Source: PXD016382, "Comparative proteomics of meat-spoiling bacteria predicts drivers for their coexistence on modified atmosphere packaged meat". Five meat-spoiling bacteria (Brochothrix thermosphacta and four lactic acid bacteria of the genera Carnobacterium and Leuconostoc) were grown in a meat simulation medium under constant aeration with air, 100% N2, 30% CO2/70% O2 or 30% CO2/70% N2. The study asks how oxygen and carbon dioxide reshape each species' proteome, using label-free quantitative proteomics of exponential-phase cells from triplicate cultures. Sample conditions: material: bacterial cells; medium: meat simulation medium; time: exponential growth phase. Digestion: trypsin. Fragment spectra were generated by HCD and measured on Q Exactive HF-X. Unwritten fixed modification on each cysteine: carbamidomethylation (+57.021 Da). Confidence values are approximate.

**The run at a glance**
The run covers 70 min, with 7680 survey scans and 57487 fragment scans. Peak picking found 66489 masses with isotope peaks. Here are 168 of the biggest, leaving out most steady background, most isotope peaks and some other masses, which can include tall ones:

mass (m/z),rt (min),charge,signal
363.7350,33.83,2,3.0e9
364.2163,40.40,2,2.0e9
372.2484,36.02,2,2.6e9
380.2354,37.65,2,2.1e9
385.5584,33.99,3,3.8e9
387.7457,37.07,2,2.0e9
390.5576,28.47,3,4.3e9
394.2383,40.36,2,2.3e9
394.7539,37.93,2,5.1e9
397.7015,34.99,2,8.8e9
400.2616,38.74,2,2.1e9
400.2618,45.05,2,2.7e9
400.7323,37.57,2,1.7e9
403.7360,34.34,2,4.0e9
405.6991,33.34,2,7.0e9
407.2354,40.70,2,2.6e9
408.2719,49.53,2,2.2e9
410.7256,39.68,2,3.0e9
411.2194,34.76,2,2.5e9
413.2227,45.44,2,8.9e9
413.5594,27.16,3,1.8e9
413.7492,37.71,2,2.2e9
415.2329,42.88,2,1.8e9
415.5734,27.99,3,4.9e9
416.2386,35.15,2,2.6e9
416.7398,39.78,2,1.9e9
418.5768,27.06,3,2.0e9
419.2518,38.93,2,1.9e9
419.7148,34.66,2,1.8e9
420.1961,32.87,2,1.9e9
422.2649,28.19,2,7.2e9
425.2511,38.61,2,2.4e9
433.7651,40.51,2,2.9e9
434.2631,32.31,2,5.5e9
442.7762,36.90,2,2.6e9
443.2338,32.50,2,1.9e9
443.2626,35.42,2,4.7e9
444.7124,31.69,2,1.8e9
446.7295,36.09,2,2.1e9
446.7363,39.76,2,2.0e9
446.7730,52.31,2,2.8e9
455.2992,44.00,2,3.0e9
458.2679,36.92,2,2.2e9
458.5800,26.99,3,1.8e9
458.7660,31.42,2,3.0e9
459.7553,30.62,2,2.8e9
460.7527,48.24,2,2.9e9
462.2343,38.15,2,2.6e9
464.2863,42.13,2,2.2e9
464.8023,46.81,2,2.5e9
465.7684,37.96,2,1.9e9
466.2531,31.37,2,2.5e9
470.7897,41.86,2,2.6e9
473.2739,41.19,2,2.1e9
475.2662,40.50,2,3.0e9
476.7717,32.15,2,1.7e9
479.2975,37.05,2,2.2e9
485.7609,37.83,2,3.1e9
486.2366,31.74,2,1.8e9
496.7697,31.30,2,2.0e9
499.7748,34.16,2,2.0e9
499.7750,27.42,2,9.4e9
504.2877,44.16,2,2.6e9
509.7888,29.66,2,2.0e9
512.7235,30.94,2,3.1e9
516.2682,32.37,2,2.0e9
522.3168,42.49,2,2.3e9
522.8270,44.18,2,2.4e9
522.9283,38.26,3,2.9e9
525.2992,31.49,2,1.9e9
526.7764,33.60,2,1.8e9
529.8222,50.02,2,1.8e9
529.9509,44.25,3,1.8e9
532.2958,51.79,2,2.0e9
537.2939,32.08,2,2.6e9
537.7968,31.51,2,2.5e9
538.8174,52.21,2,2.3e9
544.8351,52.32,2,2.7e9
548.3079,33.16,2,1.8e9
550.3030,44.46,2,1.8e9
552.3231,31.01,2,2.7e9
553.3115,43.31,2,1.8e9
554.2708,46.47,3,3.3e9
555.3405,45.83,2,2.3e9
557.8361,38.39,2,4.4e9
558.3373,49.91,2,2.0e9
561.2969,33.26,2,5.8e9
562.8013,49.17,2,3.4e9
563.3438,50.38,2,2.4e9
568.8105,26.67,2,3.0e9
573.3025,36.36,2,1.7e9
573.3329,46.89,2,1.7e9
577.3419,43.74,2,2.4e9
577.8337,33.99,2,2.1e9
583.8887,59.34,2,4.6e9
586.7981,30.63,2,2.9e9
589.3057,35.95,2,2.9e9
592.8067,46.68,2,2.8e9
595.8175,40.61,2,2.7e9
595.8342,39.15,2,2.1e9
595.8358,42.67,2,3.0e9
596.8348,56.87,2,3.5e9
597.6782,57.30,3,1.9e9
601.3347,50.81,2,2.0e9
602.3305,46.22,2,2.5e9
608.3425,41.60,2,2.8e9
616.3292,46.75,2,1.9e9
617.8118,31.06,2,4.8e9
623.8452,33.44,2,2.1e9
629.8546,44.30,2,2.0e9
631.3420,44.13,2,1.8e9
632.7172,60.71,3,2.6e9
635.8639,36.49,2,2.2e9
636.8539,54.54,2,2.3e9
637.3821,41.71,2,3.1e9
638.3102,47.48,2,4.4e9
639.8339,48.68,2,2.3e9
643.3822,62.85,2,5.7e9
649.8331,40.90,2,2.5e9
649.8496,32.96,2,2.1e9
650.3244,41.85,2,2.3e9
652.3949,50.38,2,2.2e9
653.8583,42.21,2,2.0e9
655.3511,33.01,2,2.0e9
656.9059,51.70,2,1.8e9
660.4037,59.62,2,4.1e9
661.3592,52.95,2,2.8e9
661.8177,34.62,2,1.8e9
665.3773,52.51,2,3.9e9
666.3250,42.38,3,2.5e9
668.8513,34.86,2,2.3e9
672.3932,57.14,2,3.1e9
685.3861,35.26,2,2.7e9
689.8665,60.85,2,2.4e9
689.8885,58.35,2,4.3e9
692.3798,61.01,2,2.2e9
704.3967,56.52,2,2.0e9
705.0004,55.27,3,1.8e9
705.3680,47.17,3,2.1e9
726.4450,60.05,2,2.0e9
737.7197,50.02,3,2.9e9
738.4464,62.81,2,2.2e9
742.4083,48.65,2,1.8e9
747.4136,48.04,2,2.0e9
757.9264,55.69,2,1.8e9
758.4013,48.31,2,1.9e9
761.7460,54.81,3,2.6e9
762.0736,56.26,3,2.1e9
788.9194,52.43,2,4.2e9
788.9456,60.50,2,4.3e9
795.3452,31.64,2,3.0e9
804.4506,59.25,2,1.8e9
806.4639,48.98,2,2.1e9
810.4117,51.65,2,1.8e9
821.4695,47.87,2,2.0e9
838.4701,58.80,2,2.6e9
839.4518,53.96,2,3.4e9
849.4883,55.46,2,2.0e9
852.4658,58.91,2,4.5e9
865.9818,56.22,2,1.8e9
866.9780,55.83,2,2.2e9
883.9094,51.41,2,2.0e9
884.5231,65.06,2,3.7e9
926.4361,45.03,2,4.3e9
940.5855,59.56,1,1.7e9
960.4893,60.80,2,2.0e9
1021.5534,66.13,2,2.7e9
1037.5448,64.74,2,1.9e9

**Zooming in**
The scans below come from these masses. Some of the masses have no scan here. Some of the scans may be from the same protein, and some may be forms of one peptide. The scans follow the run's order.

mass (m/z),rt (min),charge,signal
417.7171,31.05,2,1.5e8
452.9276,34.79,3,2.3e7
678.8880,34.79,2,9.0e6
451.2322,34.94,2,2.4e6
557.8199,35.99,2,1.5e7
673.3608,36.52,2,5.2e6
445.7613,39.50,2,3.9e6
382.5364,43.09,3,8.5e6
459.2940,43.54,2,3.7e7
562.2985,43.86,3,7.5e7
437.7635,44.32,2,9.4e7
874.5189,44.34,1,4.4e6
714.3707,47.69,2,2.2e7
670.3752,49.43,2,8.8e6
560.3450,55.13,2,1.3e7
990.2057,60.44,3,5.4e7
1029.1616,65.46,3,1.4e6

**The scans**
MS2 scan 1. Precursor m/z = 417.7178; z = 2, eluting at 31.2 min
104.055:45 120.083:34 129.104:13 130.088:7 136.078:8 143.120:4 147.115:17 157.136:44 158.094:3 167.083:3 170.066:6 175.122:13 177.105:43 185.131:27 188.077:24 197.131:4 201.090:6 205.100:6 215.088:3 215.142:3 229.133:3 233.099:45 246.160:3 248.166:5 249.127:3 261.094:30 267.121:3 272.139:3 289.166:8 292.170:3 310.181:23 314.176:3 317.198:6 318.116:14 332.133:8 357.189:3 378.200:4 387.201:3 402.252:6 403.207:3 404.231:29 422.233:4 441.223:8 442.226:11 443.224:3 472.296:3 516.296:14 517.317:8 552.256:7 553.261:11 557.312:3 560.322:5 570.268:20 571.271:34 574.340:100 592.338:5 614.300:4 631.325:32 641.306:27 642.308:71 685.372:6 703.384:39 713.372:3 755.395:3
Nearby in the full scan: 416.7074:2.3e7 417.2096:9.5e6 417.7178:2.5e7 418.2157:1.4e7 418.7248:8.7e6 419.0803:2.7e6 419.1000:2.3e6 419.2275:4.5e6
Assigned peaks:
ion	m/z
y1	175.122
y2	246.160
y3	317.198
y4	404.231
y5	517.317
y6	574.340
y7	703.384
b2	261.094
b3	318.116
y1-NH3	158.094
y2-NH3	229.133
y4-NH3	387.201
y6-NH3	557.312
y7-H2O	685.372
a2	233.099
imm. M	104.055
Leading candidate: MEGLSAAR 0.99
Protein: Ribosomal silencing factor RsfS (rsfS, A0A2X0QDF1)

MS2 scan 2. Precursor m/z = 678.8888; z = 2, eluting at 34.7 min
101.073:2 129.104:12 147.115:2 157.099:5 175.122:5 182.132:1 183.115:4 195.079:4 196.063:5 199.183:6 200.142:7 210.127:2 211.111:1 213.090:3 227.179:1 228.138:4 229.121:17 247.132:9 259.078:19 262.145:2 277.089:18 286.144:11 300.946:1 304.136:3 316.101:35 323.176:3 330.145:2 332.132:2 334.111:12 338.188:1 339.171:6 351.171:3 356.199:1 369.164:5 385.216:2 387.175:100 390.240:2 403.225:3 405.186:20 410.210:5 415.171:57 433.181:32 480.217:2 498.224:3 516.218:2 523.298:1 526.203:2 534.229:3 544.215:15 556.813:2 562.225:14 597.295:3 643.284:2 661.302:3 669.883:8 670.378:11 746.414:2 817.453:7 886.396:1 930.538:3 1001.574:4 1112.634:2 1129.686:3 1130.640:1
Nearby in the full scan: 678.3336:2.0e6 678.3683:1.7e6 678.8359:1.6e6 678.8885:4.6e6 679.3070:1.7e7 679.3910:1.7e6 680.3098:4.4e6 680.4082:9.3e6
Assigned peaks:
ion	m/z
y1	147.115
y2	262.145
y3	390.240
y6	746.414
y7	817.453
y8	930.538
y9	1001.574
b2	228.138
b3	356.199
y1-H2O	129.104
y10-NH3^2	556.813
b2-H2O	210.127
b2-NH3	211.111
b3-H2O	338.188
b3-NH3	339.171
b4-NH3	410.210
b5-NH3	523.298
a1	101.073
a2	200.142
precursor-H2O^2	669.883
precursor-NH3^2	670.378
Leading candidate: QVQAIANEIKDK 0.90
Protein: Ribosomal silencing factor RsfS (rsfS, A0A2X0QDF1)

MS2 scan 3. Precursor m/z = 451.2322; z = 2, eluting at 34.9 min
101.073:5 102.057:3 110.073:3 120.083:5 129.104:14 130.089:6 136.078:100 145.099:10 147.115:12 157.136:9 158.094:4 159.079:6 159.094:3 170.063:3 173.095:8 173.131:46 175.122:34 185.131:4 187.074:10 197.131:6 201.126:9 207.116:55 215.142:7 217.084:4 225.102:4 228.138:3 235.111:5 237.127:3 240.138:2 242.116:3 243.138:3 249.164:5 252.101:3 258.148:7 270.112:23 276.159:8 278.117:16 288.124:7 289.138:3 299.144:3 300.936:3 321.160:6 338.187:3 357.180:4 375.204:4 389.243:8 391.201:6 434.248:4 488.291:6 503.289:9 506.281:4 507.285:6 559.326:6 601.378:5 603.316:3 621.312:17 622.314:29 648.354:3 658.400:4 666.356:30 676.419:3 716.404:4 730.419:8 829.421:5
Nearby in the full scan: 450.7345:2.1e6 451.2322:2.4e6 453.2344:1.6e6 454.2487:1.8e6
Assigned peaks:
ion	m/z
y1	147.115
y2	276.159
y3	389.243
y4	503.289
y5	666.356
y6	829.421
b2	235.111
y1-H2O	129.104
y1-NH3	130.089
y2-H2O	258.148
a2	207.116
int(NLE)	357.180
int(YNL)	391.201
imm. E	102.057
imm. Y	136.078
Leading candidate: AYYNLEK isolated at M+1 0.99
Protein: Ribosomal silencing factor RsfS (rsfS, A0A2X0QDF1)

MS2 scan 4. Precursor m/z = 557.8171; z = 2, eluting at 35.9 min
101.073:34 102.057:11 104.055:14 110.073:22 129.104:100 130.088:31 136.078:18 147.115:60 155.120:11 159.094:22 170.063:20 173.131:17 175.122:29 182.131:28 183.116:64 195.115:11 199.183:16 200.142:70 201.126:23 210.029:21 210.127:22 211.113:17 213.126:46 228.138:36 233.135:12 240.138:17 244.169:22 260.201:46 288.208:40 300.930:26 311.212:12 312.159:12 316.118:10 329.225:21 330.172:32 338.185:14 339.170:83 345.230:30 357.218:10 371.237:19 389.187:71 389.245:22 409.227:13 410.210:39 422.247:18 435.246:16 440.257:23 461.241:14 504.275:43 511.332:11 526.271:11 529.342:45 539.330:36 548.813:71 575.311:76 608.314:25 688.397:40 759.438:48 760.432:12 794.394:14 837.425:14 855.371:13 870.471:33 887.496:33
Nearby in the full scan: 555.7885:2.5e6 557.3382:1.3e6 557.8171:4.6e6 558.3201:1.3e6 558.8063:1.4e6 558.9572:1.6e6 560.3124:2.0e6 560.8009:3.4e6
Relative to scan 2, the neutral mass is about 242.14 Da lighter. Shared peaks include scan 2's b2 and y1. Shifted by that mass: that scan's y6 to 504.275 (y4 here), y7 to 575.311 (y5 here), y8 to 688.397 (y6 here), y9 to 759.438 (y7 here).
Assigned peaks:
ion	m/z
y1	147.115
y2	260.201
y3	389.245
y4	504.275
y5	575.311
y6	688.397
y7	759.438
y8	887.496
b2	228.138
y1-H2O	129.104
y1-NH3	130.088
y3-H2O	371.237
y8-NH3	870.471
y8-H2O^2	435.246
b2-H2O	210.127
b2-NH3	211.113
b3-H2O	338.185
b3-NH3	339.170
b4-H2O	409.227
b4-NH3	410.210
b8-H2O	837.425
a1	101.073
a2	200.142
precursor-H2O^2	548.813
int(AN(deam)E)	316.118
imm. E	102.057
Leading candidate: QVQAIAN(deam)EIK 0.99
Protein: Ribosomal silencing factor RsfS (rsfS, A0A2X0QDF1)

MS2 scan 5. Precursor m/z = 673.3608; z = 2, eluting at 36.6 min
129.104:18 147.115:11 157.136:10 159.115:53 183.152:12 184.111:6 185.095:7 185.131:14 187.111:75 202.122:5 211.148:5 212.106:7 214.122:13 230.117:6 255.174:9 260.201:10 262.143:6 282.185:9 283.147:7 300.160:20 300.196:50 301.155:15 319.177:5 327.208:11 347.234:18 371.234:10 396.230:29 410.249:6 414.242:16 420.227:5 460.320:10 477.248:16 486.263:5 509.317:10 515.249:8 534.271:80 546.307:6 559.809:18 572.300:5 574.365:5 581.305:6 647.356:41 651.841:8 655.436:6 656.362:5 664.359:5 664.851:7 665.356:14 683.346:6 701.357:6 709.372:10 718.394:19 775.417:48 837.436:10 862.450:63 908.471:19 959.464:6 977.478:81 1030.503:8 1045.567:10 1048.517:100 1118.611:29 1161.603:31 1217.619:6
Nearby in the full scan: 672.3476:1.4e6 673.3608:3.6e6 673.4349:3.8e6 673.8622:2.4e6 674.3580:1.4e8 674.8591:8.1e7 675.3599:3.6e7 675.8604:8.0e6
Assigned peaks:
ion	m/z
y1	147.115
y2	262.143
y10	1045.567
y12	1217.619
b3	301.155
y1-H2O	129.104
y9-NH3^2	486.263
b3-H2O	283.147
precursor-H2O^2	664.359
precursor-NH3^2	664.851
Leading candidate: KGN(deam)GLAVINSEDK 0.30
Protein: tRNA (Adenine(22)-N(1))-methyltransferase (trmK, A0A1D2KNF6), if the peptide is right

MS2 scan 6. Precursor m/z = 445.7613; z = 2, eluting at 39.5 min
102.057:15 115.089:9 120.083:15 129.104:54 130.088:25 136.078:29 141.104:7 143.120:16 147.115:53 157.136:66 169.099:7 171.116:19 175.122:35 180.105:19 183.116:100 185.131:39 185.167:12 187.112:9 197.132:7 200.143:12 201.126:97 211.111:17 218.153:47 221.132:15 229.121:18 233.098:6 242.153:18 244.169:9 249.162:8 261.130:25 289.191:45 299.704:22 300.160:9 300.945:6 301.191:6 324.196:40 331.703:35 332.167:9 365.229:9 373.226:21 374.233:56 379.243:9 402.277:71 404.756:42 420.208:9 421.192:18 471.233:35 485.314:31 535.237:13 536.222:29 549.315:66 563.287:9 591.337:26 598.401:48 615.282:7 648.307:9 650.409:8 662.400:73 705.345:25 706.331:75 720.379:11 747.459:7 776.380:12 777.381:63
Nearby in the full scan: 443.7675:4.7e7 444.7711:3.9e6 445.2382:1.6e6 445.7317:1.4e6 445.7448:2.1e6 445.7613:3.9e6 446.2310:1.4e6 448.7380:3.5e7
Assigned peaks:
ion	m/z
y1	147.115
y2	218.153
y3	289.191
y4	402.277
y5	549.315
y6	662.400
y6^2	331.703
b2	229.121
y1-H2O	129.104
y1-NH3	130.088
y2-H2O	200.143
y5-CH4SO	485.314
y6-CH4SO	598.401
y6-CH4SO^2	299.704
b2-H2O	211.111
b3-H2O	324.196
b4-H2O	471.233
a1	102.057
a2	201.126
int(M(ox)LA)	332.167
Leading candidate: EVLM(ox)LAAK 0.99
Protein: Ribosomal silencing factor RsfS (rsfS, A0A2X0QDF1)

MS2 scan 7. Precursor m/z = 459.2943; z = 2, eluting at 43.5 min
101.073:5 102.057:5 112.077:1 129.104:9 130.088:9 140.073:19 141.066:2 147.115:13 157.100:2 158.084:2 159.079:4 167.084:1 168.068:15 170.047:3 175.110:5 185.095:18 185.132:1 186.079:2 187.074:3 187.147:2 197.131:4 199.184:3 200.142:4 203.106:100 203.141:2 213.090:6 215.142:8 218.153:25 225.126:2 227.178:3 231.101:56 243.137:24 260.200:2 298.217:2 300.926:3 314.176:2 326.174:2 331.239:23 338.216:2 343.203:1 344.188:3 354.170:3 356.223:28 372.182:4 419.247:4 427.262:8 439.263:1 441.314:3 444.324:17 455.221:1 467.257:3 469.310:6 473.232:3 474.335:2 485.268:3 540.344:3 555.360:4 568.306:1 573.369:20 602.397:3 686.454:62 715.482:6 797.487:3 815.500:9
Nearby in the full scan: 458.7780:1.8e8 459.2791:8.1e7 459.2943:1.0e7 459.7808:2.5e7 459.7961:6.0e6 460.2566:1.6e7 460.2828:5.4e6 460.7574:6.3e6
Assigned peaks:
ion	m/z
y1	147.115
y2	260.200
y4	474.335
y5	602.397
y6	715.482
b2	203.106
y1-H2O	129.104
y1-NH3	130.088
b2-H2O	185.095
a2	175.110
int(TLQ)	343.203
imm. Q	101.073
Leading candidate: TTLQTIIK 0.99
Protein: tRNA (Adenine(22)-N(1))-methyltransferase (trmK, A0A1D2KNF6)

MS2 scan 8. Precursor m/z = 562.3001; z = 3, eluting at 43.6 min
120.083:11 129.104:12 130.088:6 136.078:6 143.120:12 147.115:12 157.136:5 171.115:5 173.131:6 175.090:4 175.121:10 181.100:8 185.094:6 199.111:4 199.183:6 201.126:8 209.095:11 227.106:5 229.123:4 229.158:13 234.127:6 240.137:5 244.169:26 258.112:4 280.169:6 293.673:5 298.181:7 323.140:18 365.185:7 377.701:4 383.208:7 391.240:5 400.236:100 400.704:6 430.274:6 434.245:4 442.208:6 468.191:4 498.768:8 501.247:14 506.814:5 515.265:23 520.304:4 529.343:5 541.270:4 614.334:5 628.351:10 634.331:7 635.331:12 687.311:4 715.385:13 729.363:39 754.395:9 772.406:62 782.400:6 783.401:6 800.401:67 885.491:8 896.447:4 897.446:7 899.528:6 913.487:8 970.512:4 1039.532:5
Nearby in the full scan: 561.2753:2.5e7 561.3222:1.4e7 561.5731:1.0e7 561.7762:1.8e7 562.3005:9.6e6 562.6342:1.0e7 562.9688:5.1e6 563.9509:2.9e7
Assigned peaks:
ion	m/z
y1	175.121
y3	400.236
y4	515.265
y5	628.351
y6	715.385
y7	772.406
y8	885.491
b4	501.247
b5	614.334
b6	729.363
b6^2	365.185
b7	800.401
b7^2	400.704
b8	913.487
b9	970.512
y3-NH3	383.208
y7-H2O	754.395
y7-H2O^2	377.701
y8-H2O^2	434.245
b10-H2O	1039.532
b12-H2O^2	634.331
int(LG-CO)	143.120
int(LG)	171.115
int(SL-CO)	173.131
int(SL)	201.126
int(DI)	229.123
Leading candidate: TRQDIDALGSLDPQR 0.99
Protein: Uroporphyrinogen decarboxylase (hemE, A0A1D2LR59)

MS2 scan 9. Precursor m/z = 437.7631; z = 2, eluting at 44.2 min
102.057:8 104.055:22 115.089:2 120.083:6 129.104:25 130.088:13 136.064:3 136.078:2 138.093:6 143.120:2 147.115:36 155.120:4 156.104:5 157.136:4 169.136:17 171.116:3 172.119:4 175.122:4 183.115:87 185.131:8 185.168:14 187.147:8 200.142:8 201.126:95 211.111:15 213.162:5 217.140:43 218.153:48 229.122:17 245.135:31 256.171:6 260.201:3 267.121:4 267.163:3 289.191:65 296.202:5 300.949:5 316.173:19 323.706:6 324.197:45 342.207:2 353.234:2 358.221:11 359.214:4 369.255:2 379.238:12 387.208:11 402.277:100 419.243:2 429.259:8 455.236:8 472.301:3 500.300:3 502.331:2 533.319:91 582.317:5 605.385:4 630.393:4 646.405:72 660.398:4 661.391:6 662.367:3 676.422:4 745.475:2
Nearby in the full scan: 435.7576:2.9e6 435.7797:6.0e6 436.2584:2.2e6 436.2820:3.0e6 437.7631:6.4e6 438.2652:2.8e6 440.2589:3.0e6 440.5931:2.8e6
Compared with scan 6, the neutral mass is about 16.00 Da lighter. Recurring here: that scan's b2, y1, y2, y3 and y4. Shifted by that mass, divided by the ion's charge: scan 6's y5 to 533.319, y6 to 646.405, y6^2 to 323.706.
Assigned peaks:
ion	m/z
y1	147.115
y2	218.153
y3	289.191
y4	402.277
y5	533.319
y5^2	267.163
y6	646.405
y6^2	323.706
y7	745.475
b2	229.122
b3	342.207
y1-H2O	129.104
y1-NH3	130.088
y2-H2O	200.142
b2-H2O	211.111
b3-H2O	324.197
b4-H2O	455.236
a1	102.057
a2	201.126
int(LA-CO)	157.136
int(LA)	185.131
int(VL-CO)	185.168
int(VL)	213.162
int(LM-CO)	217.140
int(LM)	245.135
int(LAA)	256.171
int(MLA)	316.173
int(LML)	358.221
int(LMLA)	429.259
imm. M	104.055
Leading candidate: EVLMLAAK 0.99
Protein: Ribosomal silencing factor RsfS (rsfS, A0A2X0QDF1)

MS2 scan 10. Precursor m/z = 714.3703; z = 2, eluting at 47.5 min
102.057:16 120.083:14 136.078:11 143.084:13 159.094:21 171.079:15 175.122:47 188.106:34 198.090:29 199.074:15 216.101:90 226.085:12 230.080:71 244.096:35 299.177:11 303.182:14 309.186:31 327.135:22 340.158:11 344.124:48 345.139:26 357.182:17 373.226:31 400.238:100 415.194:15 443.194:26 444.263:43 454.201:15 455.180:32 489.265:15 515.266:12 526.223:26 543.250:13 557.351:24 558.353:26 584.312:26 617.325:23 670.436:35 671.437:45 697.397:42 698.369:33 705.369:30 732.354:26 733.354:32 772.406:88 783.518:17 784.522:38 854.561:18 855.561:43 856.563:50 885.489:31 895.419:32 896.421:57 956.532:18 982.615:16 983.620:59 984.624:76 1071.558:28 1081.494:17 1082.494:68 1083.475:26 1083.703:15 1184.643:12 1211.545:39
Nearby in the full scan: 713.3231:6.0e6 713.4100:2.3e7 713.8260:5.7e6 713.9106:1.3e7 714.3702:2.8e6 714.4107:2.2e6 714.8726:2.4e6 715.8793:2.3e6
Compared with scan 8, the neutral mass is about 257.15 Da lighter. Shared peaks include scan 8's y1, y3, y4, y7 and y8. Moved by the same mass: that scan's b4 to 244.096 (b2 here), b5 to 357.182 (b3 here), b7 to 543.250 (b5 here).
Assigned peaks:
ion	m/z
y1	175.122
y2	303.182
y3	400.238
y4	515.266
y7	772.406
y8	885.489
y9	956.532
y10	1071.558
y11	1184.643
b2	244.096
b3	357.182
b5	543.250
y11-NH3^2	584.312
b2-H2O	226.085
b3-NH3	340.158
b4-H2O	454.201
b4-NH3	455.180
b5-NH3	526.223
a2	216.101
precursor-H2O^2	705.369
Leading candidate: QDIDALGSLDPQR 0.99
Protein: Uroporphyrinogen decarboxylase (hemE, A0A1D2LR59)
Probably co-isolated: NDNVQAIIIAPTR (2+, m/z 712.91): b2 230.080, b3 344.124, y3 373.226, b4 443.194, y4 444.263, y5 557.351, y6 670.436, y7 783.518, y8 854.561, y9 982.615

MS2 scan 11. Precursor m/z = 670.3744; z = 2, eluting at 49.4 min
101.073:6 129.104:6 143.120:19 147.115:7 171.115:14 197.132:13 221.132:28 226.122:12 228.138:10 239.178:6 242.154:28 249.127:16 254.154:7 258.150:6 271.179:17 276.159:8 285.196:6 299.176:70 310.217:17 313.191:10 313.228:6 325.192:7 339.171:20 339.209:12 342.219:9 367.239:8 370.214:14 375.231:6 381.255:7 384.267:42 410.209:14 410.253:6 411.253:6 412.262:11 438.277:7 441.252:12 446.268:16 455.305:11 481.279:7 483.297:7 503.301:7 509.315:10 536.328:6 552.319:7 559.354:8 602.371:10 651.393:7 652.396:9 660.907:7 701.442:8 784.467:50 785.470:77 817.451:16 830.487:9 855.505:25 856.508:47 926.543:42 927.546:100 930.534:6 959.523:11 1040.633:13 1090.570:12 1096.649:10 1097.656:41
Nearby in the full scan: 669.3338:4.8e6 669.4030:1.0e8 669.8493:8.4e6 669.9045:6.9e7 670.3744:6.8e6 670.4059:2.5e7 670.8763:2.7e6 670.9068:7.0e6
Relative to scan 2, this peptide measures about 17.03 Da lighter. Recurring here: scan 2's y1, y7 and y8. Shifted by that mass: that scan's b3 to 339.171.
Assigned peaks:
ion	m/z
y1	147.115
y7	817.451
y8	930.534
b3	339.171
b4	410.209
y1-H2O	129.104
imm. Q	101.073
Leading candidate: (pyro)-QVQAIANEIKDK 0.90
Protein: Ribosomal silencing factor RsfS (rsfS, A0A2X0QDF1)
Probably co-isolated: AGIGIAAPQIAVEK (2+, m/z 669.40): b3 242.154, y2 276.159, b4 299.176, y3 375.231, b5 412.262, y4 446.268, b6 483.297, y5 559.354, b8 651.393, y7 784.467, y8 855.505, y9 926.543, y11 1096.649

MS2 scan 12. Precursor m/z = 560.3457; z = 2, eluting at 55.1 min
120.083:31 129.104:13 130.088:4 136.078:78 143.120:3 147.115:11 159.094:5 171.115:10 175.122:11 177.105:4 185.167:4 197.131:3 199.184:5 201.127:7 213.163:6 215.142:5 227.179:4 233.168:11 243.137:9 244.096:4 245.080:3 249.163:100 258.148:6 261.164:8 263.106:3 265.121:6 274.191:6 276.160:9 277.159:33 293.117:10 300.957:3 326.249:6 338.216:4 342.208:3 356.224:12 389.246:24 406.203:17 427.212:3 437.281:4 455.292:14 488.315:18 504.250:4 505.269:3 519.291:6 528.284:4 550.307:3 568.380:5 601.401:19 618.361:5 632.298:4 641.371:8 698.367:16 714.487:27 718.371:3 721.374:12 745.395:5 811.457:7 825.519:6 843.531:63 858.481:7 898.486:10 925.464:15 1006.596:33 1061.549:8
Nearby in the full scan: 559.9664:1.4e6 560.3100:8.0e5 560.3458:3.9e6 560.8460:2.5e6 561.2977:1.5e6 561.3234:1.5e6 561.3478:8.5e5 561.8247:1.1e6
Assigned peaks:
ion	m/z
y1	147.115
y2	276.160
y3	389.246
y4	488.315
y5	601.401
y6	714.487
y7	843.531
y8	1006.596
b2	277.159
b3	406.203
b4	519.291
y1-H2O	129.104
y1-NH3	130.088
y2-H2O	258.148
y7-H2O	825.519
a2	249.163
int(LV-CO)	185.167
int(IL-CO)	199.184
int(LV)	213.163
int(EI-CO)	215.142
int(IL)	227.179
int(EI)	243.137
int(YE-CO)	265.121
int(YE)	293.117
int(ILV)	326.249
int(VLE)	342.208
int(EIL)	356.224
int(EILV)	455.292
imm. Y	136.078
Leading candidate: IYEILVLEK 0.99
Protein: tRNA (Adenine(22)-N(1))-methyltransferase (trmK, A0A1D2KNF6)
Probably co-isolated: IGADFLYSLGTLHDR (3+, m/z 559.97): b2 171.115, y1 175.122, y3 427.212, b5 504.250, y6 698.367, y7 811.457, y8 898.486, y9 1061.549

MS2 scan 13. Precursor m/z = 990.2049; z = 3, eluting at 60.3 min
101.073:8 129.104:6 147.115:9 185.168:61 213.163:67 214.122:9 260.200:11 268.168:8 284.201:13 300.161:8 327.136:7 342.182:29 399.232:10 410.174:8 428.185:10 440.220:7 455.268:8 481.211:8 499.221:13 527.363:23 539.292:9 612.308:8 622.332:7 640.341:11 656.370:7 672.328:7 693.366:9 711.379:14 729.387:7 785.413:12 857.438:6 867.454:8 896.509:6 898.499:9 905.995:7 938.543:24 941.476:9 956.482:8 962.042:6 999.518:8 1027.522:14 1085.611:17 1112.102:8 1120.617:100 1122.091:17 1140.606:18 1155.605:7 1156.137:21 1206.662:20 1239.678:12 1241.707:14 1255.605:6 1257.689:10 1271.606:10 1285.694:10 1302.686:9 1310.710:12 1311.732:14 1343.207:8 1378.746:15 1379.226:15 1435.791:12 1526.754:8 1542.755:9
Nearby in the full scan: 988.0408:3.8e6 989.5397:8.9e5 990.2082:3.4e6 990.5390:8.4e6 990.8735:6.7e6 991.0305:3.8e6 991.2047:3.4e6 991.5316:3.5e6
Assigned peaks:
ion	m/z
y1	147.115
y2	260.200
y5	527.363
y9	938.543
y10	1085.611
y12	1241.707
y14	1435.791
y18^2	962.042
y21^2	1120.617
y22^2	1156.137
y23^2	1206.662
y25^2	1285.694
y26^2	1343.207
b2	213.163
b3	284.201
b4	399.232
b8	729.387
y1-H2O	129.104
y21-NH3^2	1112.102
b6-H2O	539.292
b7-H2O	640.341
b8-H2O	711.379
b23-H2O^2	1155.605
a2	185.168
int(PAV)	268.168
int(LAD)	300.161
Leading candidate: VLADGTTAPGYIFNLGHGVFPEANPAVIK 0.99
Protein: Uroporphyrinogen decarboxylase (hemE, A0A1D2LR59)
Probably co-isolated: VNQIGTLTETFDAIEMAK (2+, m/z 991.02): b2 214.122, b3 342.182, b4 455.268, y11 1255.605, y14 1526.754

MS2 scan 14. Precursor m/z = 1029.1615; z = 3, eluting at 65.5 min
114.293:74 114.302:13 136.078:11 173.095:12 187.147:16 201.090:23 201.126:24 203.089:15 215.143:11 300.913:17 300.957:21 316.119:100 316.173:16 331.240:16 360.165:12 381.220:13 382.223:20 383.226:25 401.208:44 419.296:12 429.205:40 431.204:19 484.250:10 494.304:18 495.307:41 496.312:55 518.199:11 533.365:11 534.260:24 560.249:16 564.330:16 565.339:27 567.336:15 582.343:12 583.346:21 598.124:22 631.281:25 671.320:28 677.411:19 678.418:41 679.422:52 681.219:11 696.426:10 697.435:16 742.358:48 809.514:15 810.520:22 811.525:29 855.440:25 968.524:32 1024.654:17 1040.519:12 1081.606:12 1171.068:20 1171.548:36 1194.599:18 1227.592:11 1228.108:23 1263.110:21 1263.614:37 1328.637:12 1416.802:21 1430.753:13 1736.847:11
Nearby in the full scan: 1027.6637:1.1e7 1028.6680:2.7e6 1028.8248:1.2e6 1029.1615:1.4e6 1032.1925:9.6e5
Assigned peaks:
ion	m/z
y5	534.260
y6	671.320
y7	742.358
y8	855.440
y9	968.524
y10	1081.606
y13	1430.753
y21^2	1171.068
y22^2	1227.592
y23^2	1263.110
y24^2	1328.637
b2	201.090
b3	316.119
b4	429.205
b5	560.249
b6	631.281
a2	173.095
a4	401.208
int(IMA)	316.173
int(DIM)	360.165
int(DIMA)	431.204
imm. Y	136.078
y23^2 isotope	1263.614
Leading candidate: AEDIMALDMTELSSM(ox)ADYILIAHGNSEK isolated at M+1 0.45; else AEDIMALDM(ox)TELSSMADYILIAHGNSEK isolated at M+1 0.40
The site of the modification is ambiguous.
Protein: Ribosomal silencing factor RsfS (rsfS, A0A2X0QDF1)

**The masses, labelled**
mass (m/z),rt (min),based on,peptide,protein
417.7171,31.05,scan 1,MEGLSAAR,rsfS
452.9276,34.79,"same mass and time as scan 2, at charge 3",QVQAIANEIKDK,rsfS
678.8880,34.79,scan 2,QVQAIANEIKDK,rsfS
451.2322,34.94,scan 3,AYYNLEK isolated at M+1,rsfS
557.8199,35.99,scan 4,QVQAIAN(deam)EIK,rsfS
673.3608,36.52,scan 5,KGN(deam)GLAVINSEDK (only a guess),"trmK, if the peptide is right"
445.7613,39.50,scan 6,EVLM(ox)LAAK,rsfS
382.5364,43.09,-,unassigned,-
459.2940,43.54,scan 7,TTLQTIIK,trmK
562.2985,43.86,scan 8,TRQDIDALGSLDPQR,hemE
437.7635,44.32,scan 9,EVLMLAAK,rsfS
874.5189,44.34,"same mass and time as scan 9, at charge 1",EVLMLAAK,rsfS
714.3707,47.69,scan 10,QDIDALGSLDPQR,hemE
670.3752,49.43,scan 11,(pyro)-QVQAIANEIKDK,rsfS
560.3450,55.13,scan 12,IYEILVLEK,trmK
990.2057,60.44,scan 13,VLADGTTAPGYIFNLGHGVFPEANPAVIK,hemE
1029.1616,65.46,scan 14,AEDIMALDMTELSSM(ox)ADYILIAHGNSEK isolated at M+1 (site uncertain),rsfS

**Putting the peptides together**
- Scans 1, 2, 3, 4, 6, 9, 11 and 14: 6 peptides of Ribosomal silencing factor RsfS (rsfS, A0A2X0QDF1). These scans cover residues 6-13, 20-59, 70-77 and 97-103 of its 118 residues.
- Scans 7 and 12: 2 peptides of tRNA (Adenine(22)-N(1))-methyltransferase (trmK, A0A1D2KNF6). These scans cover residues 153-161 and 196-203 of its 233 residues. Scan 5 may belong here too.
- Scans 8, 10 and 13: 3 peptides of Uroporphyrinogen decarboxylase (hemE, A0A1D2LR59). These scans cover residues 107-121 and 307-335 of its 349 residues.